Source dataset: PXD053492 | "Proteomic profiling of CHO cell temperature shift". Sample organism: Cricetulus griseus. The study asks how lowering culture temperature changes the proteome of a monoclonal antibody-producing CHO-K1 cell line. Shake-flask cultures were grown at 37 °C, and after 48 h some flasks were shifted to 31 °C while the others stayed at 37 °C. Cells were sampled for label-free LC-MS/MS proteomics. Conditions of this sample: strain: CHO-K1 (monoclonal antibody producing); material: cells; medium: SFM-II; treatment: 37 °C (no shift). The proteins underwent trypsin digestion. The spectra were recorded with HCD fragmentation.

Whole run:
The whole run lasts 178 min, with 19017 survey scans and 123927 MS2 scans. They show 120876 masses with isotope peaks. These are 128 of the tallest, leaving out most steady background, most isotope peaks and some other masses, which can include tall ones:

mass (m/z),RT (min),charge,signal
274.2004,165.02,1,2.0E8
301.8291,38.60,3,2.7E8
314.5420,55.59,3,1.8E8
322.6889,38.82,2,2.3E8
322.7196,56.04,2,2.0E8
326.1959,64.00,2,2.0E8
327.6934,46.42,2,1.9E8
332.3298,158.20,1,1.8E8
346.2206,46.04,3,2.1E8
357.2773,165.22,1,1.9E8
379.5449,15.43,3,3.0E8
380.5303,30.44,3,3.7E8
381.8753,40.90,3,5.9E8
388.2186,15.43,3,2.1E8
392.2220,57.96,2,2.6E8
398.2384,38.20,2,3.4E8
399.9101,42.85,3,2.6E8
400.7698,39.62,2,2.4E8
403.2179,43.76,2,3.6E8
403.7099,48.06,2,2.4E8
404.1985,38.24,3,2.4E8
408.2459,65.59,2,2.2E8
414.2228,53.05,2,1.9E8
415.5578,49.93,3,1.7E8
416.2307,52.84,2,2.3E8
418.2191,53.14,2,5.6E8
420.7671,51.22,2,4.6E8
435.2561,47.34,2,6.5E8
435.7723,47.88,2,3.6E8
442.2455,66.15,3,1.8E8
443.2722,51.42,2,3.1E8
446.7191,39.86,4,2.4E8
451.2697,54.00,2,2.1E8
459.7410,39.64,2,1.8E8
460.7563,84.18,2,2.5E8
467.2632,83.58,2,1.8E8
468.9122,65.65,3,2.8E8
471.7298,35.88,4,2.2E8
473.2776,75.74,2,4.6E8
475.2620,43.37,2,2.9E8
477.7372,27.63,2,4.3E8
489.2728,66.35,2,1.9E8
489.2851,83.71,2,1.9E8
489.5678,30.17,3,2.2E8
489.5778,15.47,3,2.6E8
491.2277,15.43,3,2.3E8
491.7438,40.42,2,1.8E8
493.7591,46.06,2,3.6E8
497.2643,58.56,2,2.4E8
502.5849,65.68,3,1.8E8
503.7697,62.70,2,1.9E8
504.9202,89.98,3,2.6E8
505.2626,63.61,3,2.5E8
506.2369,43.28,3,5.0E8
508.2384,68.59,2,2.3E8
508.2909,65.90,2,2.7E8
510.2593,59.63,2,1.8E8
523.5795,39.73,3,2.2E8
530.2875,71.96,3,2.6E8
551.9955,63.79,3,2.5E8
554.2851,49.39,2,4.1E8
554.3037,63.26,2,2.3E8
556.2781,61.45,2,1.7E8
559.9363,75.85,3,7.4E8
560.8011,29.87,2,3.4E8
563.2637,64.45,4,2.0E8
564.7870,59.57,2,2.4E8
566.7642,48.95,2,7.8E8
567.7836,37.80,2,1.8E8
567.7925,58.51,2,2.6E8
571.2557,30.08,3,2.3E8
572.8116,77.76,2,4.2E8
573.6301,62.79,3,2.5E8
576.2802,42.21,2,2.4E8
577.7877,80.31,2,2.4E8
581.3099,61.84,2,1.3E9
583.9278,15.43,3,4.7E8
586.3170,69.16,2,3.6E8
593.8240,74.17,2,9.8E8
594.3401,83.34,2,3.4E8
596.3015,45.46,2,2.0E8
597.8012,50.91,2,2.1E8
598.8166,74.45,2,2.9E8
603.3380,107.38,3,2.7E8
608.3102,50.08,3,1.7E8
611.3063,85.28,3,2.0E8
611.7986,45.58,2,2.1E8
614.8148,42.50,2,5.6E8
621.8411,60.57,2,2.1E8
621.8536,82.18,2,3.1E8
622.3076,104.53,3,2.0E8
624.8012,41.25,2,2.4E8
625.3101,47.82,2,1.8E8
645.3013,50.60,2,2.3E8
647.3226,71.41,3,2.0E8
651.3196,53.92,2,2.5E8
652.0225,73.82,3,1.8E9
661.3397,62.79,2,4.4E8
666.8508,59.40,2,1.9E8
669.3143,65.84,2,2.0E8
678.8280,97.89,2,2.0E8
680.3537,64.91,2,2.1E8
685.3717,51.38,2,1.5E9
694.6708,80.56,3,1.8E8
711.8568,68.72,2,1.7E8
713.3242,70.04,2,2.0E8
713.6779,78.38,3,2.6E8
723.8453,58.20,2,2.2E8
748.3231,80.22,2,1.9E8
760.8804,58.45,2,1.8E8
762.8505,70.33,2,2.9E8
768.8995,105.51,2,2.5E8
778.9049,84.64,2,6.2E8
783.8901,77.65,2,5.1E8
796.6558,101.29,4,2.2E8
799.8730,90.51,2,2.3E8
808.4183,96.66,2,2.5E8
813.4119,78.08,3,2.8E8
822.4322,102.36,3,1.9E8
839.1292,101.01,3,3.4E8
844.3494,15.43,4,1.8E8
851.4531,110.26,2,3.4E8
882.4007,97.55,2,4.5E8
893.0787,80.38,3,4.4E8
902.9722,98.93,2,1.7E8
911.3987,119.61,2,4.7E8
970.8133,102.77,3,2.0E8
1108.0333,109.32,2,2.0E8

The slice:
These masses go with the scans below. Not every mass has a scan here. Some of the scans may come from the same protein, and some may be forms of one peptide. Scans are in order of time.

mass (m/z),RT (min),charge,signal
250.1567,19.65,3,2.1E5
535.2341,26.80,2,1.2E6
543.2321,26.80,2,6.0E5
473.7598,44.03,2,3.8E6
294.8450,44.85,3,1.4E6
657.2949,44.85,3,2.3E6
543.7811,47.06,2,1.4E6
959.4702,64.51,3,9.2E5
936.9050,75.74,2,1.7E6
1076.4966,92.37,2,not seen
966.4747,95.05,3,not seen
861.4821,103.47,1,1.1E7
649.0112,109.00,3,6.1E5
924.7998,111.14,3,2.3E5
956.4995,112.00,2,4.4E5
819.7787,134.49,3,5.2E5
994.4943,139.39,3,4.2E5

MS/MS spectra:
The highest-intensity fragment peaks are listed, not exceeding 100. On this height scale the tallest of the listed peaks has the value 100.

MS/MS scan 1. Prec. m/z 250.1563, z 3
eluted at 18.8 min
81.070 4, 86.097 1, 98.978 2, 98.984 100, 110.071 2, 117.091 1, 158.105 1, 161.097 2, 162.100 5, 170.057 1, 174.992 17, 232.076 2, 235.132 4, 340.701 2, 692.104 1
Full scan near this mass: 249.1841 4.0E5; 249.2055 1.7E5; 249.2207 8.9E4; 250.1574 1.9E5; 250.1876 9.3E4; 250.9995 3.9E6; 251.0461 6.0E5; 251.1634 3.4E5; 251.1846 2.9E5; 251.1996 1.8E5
Leading candidate: not identified

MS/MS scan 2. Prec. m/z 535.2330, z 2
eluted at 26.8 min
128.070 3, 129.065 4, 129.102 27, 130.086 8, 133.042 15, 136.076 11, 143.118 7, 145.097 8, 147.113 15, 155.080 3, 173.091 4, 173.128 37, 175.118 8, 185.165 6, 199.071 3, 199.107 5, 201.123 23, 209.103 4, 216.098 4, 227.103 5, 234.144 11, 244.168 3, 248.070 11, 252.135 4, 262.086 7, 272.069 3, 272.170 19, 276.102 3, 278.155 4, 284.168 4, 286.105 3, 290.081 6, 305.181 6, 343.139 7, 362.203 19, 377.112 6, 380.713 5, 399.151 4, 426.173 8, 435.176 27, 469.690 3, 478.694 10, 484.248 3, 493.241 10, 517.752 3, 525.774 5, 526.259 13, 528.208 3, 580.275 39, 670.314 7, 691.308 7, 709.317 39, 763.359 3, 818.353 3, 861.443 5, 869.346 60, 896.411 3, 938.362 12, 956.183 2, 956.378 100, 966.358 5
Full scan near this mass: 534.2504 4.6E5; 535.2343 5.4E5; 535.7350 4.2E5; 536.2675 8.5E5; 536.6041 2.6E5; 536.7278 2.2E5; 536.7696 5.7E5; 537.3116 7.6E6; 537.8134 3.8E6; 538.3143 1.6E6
Leading candidate: ISC(cam)ESMGASK, probability 0.99
Fragment annotation:
  956.38 y9
  869.35 y8
  580.28 y6
  709.32 y7
  173.13 a2
  435.18 y8++
  129.10 y1-H2O
  201.12 b2
  362.20 y4
  133.04 immonium C(cam)
  147.11 y1
  938.36 y9-H2O
  234.14 y2
  248.07 int SC(cam)
  493.24 y5
  478.69 y9++
  426.17 y8-H2O++
  130.09 y1-NH3
  262.09 int C(cam)E-CO
  691.31 y7-H2O
  343.14 b3-H2O
  305.18 y3
  377.11 int SC(cam)E
  290.08 int C(cam)E
  216.10 int GAS
  129.07 int GA
  469.69 y9-H2O++
  272.07 int C(cam)E-H2O
  276.10 int SMG

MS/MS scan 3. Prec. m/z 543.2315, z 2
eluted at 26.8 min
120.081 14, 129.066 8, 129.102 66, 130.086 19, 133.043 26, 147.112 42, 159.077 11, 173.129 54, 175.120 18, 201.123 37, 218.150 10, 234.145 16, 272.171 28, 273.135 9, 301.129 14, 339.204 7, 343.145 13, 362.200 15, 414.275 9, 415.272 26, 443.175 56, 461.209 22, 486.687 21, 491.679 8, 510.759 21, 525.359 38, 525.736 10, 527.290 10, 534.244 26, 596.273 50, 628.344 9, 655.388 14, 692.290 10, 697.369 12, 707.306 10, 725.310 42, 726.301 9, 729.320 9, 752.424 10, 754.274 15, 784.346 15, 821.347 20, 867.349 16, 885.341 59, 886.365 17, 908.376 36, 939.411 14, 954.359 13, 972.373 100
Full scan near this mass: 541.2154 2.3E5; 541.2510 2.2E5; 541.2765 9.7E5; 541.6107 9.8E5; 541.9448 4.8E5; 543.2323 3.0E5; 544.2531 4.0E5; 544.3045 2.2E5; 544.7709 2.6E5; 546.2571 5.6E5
Relative to scan 2, this peptide measures about 16.00 Da heavier. Shared peaks include that scan's b2, y1, y2 and y4. Moved by the same mass, divided by the ion's charge: that scan's y6 to 596.27, y7 to 725.31, y8 to 885.34, y8++ to 443.18, y9 to 972.37.
Leading candidate: ISC(cam)ESM(ox)GASK, probability 0.99
Fragment annotation:
  972.37 y9
  129.10 y1-H2O
  885.34 y8
  443.18 y8++
  173.13 a2
  596.27 y6
  147.11 y1
  725.31 y7
  201.12 b2
  908.38 y9-CH4SO
  133.04 immonium C(cam)
  486.69 y9++
  821.35 y8-CH4SO
  130.09 y1-NH3
  234.15 y2
  362.20 y4
  343.15 b3-H2O
  954.36 y9-H2O
  159.08 int AS
  707.31 y7-H2O
  129.07 int GA

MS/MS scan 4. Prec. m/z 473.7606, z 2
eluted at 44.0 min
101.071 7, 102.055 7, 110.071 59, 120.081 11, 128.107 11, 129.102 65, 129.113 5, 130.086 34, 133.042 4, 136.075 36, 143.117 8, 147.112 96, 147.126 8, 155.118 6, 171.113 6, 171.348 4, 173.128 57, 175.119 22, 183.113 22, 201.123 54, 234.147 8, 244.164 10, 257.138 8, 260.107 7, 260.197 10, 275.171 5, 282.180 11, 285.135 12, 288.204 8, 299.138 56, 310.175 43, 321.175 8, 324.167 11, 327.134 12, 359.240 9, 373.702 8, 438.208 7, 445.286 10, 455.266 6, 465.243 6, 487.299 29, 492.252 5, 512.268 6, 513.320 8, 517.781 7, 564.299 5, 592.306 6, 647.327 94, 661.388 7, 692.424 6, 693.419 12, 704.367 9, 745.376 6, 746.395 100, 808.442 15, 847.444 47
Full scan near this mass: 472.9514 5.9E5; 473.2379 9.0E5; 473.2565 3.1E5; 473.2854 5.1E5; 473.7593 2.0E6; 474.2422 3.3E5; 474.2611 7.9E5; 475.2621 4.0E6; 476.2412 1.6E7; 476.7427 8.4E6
Leading candidate: VTVC(cam)QALR, probability 0.99
Fragment annotation:
  746.40 y6
  647.33 y5
  173.13 a2
  201.12 b2
  847.44 y7
  487.30 y4
  175.12 y1
  183.11 b2-H2O
  324.17 y5++
  282.18 b3-H2O
  359.24 y3
  373.70 y6++
  288.20 y2
  101.07 immonium Q
  260.11 int VC(cam)
  465.24 prec-NH3++
  129.11 immonium R
  133.04 immonium C(cam)

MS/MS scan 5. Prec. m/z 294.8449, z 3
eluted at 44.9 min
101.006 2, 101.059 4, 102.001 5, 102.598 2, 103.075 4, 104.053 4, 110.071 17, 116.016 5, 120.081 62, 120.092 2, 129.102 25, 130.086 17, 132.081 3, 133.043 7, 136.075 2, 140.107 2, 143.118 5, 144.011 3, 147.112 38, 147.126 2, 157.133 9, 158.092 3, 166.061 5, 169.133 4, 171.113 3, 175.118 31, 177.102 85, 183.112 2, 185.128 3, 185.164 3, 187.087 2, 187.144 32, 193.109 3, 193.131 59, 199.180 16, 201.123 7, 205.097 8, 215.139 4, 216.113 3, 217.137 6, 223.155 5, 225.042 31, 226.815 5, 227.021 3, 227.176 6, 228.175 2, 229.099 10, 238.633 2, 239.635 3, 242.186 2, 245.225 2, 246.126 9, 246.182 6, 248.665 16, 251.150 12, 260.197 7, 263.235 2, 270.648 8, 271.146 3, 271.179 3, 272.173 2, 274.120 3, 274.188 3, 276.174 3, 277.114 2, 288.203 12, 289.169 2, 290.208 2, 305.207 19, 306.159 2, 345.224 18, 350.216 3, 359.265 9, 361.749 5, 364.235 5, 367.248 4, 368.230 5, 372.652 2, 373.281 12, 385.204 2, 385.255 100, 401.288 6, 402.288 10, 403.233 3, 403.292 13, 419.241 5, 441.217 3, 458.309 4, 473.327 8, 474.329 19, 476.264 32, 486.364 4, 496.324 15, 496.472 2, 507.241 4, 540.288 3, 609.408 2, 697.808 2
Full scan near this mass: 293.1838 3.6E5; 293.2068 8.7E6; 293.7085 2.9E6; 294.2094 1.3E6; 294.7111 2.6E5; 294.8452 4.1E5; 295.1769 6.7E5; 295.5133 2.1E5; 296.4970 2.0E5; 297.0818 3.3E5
Leading candidate: C(cam)LIHIVK, probability 0.99
Fragment annotation:
  147.11 y1
  129.10 y1-H2O
  305.21 y5++
  110.07 immonium H
  130.09 y1-NH3
  248.67 y4++
  496.32 y4
  246.13 a2
  359.27 y3
  133.04 a1
  246.18 y2
  361.75 y6++
  274.12 b2
  289.17 prec-NH3+++
  609.41 y5

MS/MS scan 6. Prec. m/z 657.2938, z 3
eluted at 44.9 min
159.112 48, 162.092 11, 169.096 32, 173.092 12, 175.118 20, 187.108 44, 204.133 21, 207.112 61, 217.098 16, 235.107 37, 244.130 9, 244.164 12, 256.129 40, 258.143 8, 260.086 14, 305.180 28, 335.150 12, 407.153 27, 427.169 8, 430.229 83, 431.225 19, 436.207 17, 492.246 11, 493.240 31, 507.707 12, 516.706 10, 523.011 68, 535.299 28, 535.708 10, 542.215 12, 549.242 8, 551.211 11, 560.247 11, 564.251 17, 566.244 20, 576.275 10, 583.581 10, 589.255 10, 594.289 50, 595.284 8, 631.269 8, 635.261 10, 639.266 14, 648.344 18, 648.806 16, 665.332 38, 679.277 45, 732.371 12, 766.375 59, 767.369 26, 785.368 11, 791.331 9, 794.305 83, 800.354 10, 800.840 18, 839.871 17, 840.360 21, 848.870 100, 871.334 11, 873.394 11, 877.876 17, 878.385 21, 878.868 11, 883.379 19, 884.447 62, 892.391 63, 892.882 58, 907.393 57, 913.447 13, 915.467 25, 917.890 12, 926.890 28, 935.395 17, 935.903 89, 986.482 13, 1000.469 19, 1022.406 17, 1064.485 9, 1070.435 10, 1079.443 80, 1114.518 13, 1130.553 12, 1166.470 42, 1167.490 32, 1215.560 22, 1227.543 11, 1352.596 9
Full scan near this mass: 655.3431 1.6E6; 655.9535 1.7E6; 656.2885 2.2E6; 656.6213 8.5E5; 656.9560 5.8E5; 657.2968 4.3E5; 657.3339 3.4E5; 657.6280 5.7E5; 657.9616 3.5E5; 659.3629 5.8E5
Leading candidate: VSSPC(cam)SHTNSFTATGMTGK, probability 0.99
Fragment annotation:
  848.87 y16++
  935.90 y18++
  892.39 y17++
  766.38 y8
  594.29 y6
  159.11 a2
  187.11 b2
  256.13 b3-H2O
  665.33 y7
  169.10 b2-H2O
  493.24 y5
  305.18 y3
  926.89 y18-H2O++
  1215.56 y12
  840.36 y16-NH3++
  204.13 y2
  883.38 y17-H2O++
  1000.47 y10
  839.87 y16-H2O++
  913.45 y9
  1114.52 y11
  800.35 y15++
  576.28 y6-H2O
  791.33 y15-H2O++
  549.24 y11-NH3++
Likely interfering peptide: FSGDLDDQTC(cam)R [z=2] - y1 175.12, b2 235.11, y2 335.15, b4 407.15, y4 564.25, b6 635.26, y5 679.28, y6 794.31, y7 907.39, y9 1079.44, y10 1166.47

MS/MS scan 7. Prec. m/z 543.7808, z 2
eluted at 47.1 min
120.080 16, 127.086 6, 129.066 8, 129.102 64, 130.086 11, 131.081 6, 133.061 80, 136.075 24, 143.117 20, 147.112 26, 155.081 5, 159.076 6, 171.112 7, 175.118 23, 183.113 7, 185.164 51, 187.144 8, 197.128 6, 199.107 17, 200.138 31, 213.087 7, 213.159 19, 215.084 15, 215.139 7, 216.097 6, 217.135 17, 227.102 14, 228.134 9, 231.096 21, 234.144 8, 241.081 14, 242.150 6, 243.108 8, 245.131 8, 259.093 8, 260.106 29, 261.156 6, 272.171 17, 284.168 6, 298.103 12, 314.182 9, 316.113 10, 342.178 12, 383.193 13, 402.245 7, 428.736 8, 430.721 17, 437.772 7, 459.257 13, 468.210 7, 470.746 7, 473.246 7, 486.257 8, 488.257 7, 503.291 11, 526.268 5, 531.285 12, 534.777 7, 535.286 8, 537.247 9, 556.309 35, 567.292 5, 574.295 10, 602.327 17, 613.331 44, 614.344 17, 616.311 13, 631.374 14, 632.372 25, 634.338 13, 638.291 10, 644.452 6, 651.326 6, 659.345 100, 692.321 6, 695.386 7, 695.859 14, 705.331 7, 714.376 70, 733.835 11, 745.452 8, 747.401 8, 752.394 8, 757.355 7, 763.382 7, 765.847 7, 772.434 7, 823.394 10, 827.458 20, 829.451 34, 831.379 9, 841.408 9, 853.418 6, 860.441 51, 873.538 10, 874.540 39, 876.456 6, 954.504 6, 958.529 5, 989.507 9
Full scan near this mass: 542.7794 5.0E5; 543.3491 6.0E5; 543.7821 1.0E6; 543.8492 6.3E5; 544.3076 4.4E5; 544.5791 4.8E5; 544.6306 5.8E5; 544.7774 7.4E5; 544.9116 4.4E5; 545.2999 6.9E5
Leading candidate: GAMLTGPPGTGK, probability 0.99
Fragment annotation:
  714.38 y8
  129.10 y1-H2O
  613.33 y7
  556.31 y6
  260.11 b3
  147.11 y1
  827.46 y9
  459.26 y5
  130.09 y1-NH3
  129.07 b2
  470.75 y10-H2O++
  534.78 prec-H2O++

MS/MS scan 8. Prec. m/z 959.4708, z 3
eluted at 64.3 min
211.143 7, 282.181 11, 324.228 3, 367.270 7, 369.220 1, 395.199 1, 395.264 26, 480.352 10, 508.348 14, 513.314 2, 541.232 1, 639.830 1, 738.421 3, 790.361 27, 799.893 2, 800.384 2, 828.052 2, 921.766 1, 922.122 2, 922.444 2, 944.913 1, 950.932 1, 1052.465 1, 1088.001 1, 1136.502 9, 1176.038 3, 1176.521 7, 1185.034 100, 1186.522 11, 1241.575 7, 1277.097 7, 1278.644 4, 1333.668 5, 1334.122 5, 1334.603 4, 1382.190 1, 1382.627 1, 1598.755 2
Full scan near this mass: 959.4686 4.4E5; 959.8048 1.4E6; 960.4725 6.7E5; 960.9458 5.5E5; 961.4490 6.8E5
Leading candidate: LPLALPPASQGC(cam)SSGGSGSSAGGSGNPRPPR, probability 0.90
Fragment annotation:
  1185.03 y26++
  395.26 b4
  508.35 b5
  282.18 int PLA
  480.35 a5
  1136.50 y25++
  1241.58 y27++
  211.14 b2
  367.27 a4
  1176.52 y26-NH3++
  1277.10 y28++
  1278.64 y14-H2O
  324.23 b3
  1176.04 y26-H2O++
  369.22 y3
  944.91 y21++
  1052.47 y23++

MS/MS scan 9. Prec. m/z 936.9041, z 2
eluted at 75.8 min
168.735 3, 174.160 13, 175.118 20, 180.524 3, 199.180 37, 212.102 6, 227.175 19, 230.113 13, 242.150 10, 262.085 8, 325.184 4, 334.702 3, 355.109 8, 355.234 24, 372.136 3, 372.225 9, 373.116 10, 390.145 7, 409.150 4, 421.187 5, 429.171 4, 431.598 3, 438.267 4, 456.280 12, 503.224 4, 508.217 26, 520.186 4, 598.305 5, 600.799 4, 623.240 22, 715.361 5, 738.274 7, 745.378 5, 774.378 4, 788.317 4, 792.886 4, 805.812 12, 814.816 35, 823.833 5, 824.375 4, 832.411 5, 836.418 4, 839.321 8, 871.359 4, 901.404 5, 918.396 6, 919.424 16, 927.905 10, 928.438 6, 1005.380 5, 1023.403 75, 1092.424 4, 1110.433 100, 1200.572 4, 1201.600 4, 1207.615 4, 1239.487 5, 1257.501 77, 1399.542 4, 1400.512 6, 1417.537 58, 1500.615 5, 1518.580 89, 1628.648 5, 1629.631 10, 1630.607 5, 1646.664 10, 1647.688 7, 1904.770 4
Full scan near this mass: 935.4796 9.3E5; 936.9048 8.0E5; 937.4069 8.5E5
Leading candidate: LLQTC(cam)FSSPTDDSMDR, probability 0.99
Fragment annotation:
  1110.43 y10
  1518.58 y13
  1257.50 y11
  1023.40 y9
  1417.54 y12
  199.18 a2
  814.82 y14-H2O++
  508.22 y4
  355.23 b3
  623.24 y5
  175.12 y1
  227.18 b2
  919.42 b8-H2O
  230.11 int QT
  456.28 b4
  927.91 prec-H2O++
  242.15 int LQ
  1629.63 y14-NH3
  262.09 int TC(cam)
  839.32 y7
  390.15 int QTC(cam)
  738.27 y6
  212.10 int QT-H2O
  1400.51 y12-NH3
  823.83 y14++
  421.19 y3
  598.31 b5-H2O
  1628.65 y14-H2O
  1239.49 y11-H2O
  745.38 b6-H2O
  1005.38 y9-H2O
  832.41 b7-H2O
  871.36 y15-H2O++
  1092.42 y10-H2O
  438.27 b4-H2O
  1399.54 y12-H2O
  409.15 int TC(cam)F
  372.14 int QTC(cam)-H2O

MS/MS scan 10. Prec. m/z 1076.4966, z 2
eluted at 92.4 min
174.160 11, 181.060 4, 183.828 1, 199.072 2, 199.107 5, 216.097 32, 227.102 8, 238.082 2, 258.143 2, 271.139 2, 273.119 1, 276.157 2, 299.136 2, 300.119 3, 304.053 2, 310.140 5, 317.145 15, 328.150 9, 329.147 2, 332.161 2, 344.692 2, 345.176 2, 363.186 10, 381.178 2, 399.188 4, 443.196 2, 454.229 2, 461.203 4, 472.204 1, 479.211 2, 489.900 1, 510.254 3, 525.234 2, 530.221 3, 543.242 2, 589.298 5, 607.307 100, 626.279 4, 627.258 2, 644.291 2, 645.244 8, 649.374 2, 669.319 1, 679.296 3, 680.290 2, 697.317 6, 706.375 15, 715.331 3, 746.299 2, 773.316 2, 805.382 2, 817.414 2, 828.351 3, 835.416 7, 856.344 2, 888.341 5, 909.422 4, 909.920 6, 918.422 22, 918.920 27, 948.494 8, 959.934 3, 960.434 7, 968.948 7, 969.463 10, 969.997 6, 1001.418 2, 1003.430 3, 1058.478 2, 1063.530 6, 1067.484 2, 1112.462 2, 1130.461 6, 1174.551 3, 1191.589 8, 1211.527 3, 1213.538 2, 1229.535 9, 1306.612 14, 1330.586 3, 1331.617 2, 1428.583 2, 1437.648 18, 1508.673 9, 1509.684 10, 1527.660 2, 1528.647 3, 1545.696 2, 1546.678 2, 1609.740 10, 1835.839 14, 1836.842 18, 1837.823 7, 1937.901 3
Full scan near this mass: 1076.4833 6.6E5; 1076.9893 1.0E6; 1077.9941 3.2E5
Leading candidate: SQTPETAMDQDLEVPFSEK, probability 0.90
Fragment annotation:
  607.31 y5
  216.10 b2
  918.92 y16++ M+1
  918.42 y16++
  1437.65 y12
  1836.84 y16 M+1
  317.15 b3
  706.38 y6
  1835.84 y16
  1306.61 y11
  363.19 y3
  1609.74 y14
  1509.68 y13 M+1
  328.15 int TPE
  1508.67 y13
  948.49 y8
  1191.59 y10
  227.10 int PE
  968.95 y17++
  960.43 y17-NH3++
  835.42 y7
  1063.53 y9
  697.32 b7-H2O
  909.92 y16-NH3++
  589.30 y5-H2O
  310.14 int TPE-H2O
  199.11 int TP
  909.42 y16-H2O++
  626.28 b6-H2O
  399.19 int PETA
  461.20 int PFSE
  300.12 b3-NH3
  1528.65 b14-NH3
  959.93 y17-H2O++
  510.25 y4
  1174.55 y10-NH3
  828.35 b8-H2O
  715.33 b7
  817.41 y7-H2O
  299.14 b3-H2O
  332.16 int PFS
  199.07 b2-NH3
  644.29 b6
  1527.66 b14-H2O
  525.23 b5-H2O
  1067.48 prec-H2O++
  276.16 y2
  258.14 y2-H2O
  543.24 b5
  627.26 b6-NH3
  1428.58 b13-H2O
  805.38 y14++
  345.18 y3-H2O
  472.20 int DQDL

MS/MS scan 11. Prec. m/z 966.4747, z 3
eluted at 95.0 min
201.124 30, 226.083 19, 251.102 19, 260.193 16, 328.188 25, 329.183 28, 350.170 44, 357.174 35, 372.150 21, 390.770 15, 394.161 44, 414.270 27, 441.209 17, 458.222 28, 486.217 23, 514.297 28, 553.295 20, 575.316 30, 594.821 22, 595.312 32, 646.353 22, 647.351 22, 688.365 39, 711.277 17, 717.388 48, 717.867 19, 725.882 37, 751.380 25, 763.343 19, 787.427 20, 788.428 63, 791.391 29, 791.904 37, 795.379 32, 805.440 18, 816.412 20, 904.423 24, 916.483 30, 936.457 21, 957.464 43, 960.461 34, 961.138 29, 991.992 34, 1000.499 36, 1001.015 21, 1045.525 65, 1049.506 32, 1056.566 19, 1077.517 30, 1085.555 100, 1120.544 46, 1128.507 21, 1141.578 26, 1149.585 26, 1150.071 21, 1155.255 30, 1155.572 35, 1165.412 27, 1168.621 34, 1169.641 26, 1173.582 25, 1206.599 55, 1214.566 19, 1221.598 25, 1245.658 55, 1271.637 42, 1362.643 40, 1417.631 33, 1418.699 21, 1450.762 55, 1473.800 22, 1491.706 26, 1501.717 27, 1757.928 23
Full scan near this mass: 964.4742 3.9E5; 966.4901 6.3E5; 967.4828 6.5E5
Leading candidate: LDQENQGLQEQLKEAQEQAAALGTER, probability 0.99
Fragment annotation:
  1085.56 y20++
  1045.53 y10
  788.43 y8
  1206.60 y22++
  717.39 y7
  1000.50 y18++
  357.17 b3
  1155.57 y11-H2O
  991.99 y18-NH3++
  960.46 prec-H2O+++
  916.48 y9
  575.32 y5
  201.12 a2
  458.22 a4
  329.18 a3
  1149.59 y21++
  751.38 y14++
  1173.58 y11
  486.22 b4
  646.35 y6
  372.15 int QEN
Likely interfering peptide: SYVMPNAPVDETIPLER [z=2] - b2 251.10, b3 350.17, y4 514.30, b7 763.34, y10 1168.62

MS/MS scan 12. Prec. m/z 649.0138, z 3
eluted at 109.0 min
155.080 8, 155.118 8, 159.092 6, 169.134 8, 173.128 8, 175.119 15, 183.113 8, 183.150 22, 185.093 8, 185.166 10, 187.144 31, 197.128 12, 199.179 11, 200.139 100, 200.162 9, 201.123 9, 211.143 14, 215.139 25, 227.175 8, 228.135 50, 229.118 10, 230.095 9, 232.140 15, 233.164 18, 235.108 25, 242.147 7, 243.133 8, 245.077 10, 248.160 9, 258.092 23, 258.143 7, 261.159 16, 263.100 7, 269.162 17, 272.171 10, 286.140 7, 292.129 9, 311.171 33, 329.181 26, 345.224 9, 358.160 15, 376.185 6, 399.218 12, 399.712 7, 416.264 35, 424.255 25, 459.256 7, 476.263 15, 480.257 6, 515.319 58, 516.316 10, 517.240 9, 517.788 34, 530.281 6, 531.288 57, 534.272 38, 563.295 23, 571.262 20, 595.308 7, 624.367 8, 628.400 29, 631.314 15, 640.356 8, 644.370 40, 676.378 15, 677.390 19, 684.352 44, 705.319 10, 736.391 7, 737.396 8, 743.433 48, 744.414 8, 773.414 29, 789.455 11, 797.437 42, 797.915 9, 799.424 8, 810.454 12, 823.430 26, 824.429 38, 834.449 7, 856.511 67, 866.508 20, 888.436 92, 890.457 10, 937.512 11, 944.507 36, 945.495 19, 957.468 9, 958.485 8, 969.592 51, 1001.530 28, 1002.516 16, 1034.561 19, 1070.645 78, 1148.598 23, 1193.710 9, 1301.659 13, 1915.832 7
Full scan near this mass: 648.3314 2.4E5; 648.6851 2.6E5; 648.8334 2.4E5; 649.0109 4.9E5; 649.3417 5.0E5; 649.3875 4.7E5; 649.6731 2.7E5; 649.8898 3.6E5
Leading candidate: KNAPC(cam)ILFIDEIDAIGR, probability 0.90
Fragment annotation:
  888.44 y8
  531.29 y5
  684.35 b6
  797.44 b7
  644.37 y6
  534.27 int C(cam)ILF
  944.51 b8
  416.26 y4
  773.41 y7
  1001.53 y9
  1148.60 y10
  571.26 b5
  175.12 y1
  232.14 y2
  358.16 int IDE
  1301.66 b11
  399.22 b7++
  345.22 y3
  744.41 int PC(cam)ILFI
  286.14 b5++
  376.19 int FID

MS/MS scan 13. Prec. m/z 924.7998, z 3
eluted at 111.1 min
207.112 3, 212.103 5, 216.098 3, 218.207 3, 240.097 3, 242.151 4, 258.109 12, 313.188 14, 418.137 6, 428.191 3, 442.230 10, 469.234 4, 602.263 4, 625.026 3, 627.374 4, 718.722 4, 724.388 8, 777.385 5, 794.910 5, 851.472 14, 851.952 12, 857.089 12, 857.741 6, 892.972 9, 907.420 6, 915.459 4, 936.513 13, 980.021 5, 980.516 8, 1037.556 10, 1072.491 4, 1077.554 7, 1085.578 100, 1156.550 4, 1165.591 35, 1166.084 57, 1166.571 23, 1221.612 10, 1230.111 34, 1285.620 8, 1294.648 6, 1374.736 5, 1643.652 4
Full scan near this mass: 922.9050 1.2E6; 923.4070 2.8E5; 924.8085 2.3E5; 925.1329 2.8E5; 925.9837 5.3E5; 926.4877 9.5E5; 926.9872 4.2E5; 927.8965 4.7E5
Leading candidate: ALQEC(cam)PNSGILWSEAVFLEARPQR selected as M+1, probability 0.90
Fragment annotation:
  1085.58 y19++
  1166.08 y20++ M+1
  1165.59 y20++
  1230.11 y21++
  1166.57 b11-NH3
  851.47 y14++
  313.19 b3
  936.51 y16++
  258.11 int QE
  1221.61 y21-NH3++
  442.23 b4
  1285.62 y22-NH3++
  980.52 y17++ M+1
  980.02 y17++
  794.91 y13++
  212.10 int PN
  242.15 int LQ
  602.26 b5
  627.37 y5
  240.10 int QE-H2O

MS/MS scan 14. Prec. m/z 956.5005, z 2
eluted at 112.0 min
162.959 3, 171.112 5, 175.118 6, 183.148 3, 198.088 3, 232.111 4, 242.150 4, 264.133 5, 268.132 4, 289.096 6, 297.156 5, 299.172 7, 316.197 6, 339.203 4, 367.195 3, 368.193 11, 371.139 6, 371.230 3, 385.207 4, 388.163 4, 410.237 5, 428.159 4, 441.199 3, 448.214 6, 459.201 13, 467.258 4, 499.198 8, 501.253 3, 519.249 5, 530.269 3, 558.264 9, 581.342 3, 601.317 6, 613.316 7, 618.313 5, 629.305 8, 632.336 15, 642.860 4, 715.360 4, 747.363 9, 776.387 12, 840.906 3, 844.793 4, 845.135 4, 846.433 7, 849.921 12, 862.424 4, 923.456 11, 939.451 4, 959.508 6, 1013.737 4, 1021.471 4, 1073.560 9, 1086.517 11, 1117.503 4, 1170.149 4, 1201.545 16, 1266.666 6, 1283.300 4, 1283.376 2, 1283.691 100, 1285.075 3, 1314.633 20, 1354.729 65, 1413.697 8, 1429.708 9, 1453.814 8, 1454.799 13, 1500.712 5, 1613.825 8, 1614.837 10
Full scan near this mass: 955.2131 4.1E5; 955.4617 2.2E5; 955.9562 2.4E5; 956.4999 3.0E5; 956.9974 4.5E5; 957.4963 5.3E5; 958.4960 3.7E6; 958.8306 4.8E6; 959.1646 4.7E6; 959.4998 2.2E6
Leading candidate: GLQC(cam)VAPLNLVDLAGSER, probability 0.99
Fragment annotation:
  1283.69 y12
  1354.73 y13
  632.34 y6
  459.20 b4
  1614.84 y15 M+1
  558.26 b5
  747.36 y7
  1073.56 y10
  1613.83 y15
  629.31 b6
  1453.81 y14
  299.17 b3
  846.43 y8
  959.51 y9
  289.10 int QC(cam)
  1266.67 y12-NH3
  175.12 y1
  448.21 y4
  171.11 b2
  519.25 y5
  388.16 int QC(cam)V
  242.15 int LQ

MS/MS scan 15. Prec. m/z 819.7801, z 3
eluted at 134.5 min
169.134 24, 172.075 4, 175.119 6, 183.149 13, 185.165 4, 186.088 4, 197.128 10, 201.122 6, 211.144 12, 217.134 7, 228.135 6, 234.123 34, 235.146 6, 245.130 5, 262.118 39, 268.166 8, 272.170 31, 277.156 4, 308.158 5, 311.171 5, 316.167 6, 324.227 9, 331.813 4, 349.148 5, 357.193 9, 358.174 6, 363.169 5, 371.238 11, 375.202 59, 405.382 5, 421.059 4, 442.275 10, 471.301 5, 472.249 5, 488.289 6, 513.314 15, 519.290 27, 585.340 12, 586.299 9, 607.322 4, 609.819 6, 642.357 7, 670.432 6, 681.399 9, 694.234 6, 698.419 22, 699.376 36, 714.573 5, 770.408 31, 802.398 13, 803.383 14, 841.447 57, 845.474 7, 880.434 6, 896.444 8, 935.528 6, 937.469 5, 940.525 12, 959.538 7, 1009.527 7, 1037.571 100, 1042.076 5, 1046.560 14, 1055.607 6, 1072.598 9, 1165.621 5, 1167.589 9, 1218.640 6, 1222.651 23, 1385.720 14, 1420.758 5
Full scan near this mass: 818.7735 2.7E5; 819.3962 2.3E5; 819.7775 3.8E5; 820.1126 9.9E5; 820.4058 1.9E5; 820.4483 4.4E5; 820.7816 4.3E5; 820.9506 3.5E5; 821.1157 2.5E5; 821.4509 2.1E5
Leading candidate: NFLPILFNLYGQPVAAGEAAVPR, probability 0.99
Fragment annotation:
  1037.57 y11
  375.20 b3
  841.45 y9
  262.12 b2
  699.38 y7
  234.12 a2
  272.17 y2
  770.41 y8
  519.29 y11++
  169.13 int PV-CO
  1222.65 y13
  698.42 b6
  513.31 y5
  1385.72 y14
  183.15 int LP-CO
  211.14 int LP
  585.34 b5
  940.53 y10
  371.24 y3
  197.13 int PV
  442.28 y4
  681.40 b6-NH3
  324.23 int LPI
  1072.60 b9
  357.19 b3-H2O
  268.17 int PVA
  642.36 y6
  959.54 b8
  358.17 b3-NH3
  228.14 int NL
  1055.61 b9-NH3
  1218.64 b10-NH3
  175.12 y1
  488.29 int ILFN
  670.43 a6
  472.25 b4
  1165.62 y12
  1420.76 b12
  1042.08 y20++
  349.15 int YGQ
  186.09 int GQ
  277.16 int LY

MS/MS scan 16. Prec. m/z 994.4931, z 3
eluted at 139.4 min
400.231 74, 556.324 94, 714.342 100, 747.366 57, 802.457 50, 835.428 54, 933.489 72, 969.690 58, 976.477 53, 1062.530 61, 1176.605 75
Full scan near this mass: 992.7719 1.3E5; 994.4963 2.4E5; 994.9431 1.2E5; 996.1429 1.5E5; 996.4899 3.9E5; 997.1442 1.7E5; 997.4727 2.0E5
Leading candidate: ATAGEANVPFITVN(deam)GSEFLEMFVGVGPAR, probability 0.55
Fragment annotation:
  714.34 b8
  556.32 y6
  400.23 y4
  933.49 y9
  1062.53 y10
  802.46 y8

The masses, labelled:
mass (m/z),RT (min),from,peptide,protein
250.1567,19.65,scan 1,unknown,-
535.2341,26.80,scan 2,ISC(cam)ESMGASK,Twsg1
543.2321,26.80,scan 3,ISC(cam)ESM(ox)GASK,Twsg1
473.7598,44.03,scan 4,VTVC(cam)QALR,RRP12-like protein (G3GZW7)
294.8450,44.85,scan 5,C(cam)LIHIVK,RRP12-like protein (G3GZW7)
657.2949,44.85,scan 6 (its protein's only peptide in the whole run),VSSPC(cam)SHTNSFTATGMTGK,Poly(A)-specific ribonuclease PARN (G3GWN4) (rests on one peptide)
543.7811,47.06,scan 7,GAMLTGPPGTGK,AFG3-like protein 1 (A0A061IEV7)
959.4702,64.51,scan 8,LPLALPPASQGC(cam)SSGGSGSSAGGSGNPRPPR,Hsp70-binding protein 1 (A0A3L7H5B7)
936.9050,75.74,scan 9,LLQTC(cam)FSSPTDDSMDR,Hsp70-binding protein 1 (A0A3L7H5B7)
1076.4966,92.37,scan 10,SQTPETAMDQDLEVPFSEK,RRP12-like protein (G3GZW7)
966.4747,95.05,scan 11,LDQENQGLQEQLKEAQEQAAALGTER,Kinesin-like protein KIFC1 (Q60443)
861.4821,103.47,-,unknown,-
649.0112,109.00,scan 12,KNAPC(cam)ILFIDEIDAIGR,AFG3-like protein 1 (A0A061IEV7)
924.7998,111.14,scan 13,ALQEC(cam)PNSGILWSEAVFLEARPQR selected as M+1,Pre-mRNA-processing factor 6 (A0A8C2MW44)
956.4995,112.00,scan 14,GLQC(cam)VAPLNLVDLAGSER,Kinesin-like protein KIFC1 (Q60443)
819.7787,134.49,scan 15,NFLPILFNLYGQPVAAGEAAVPR,RRP12-like protein (G3GZW7)
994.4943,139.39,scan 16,ATAGEANVPFITVN(deam)GSEFLEMFVGVGPAR (uncertain),"AFG3-like protein 1 (A0A061IEV7), if the peptide is right"

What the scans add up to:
- Scans 4, 5, 10 and 15: 4 peptides of RRP12-like protein (I79_003416, G3GZW7). These scans cover residues 169-187, 757-764, 786-808 and 937-943 of its 1390 residues.
- Scans 7 and 12: 2 peptides of AFG3-like protein 1 (H671_3g8729, A0A061IEV7). These scans cover residues 335-346 and 390-406 of its 794 residues. Scan 16 may belong here too.
- Scans 8 and 9: 2 peptides of Hsp70-binding protein 1 (LOC113837251, A0A3L7H5B7). These scans cover residues 11-41 and 342-357 of its 357 residues.
- Scans 11 and 14: 2 peptides of Kinesin-like protein KIFC1 (Q60443). These scans cover residues 110-135 and 503-520 of its 622 residues.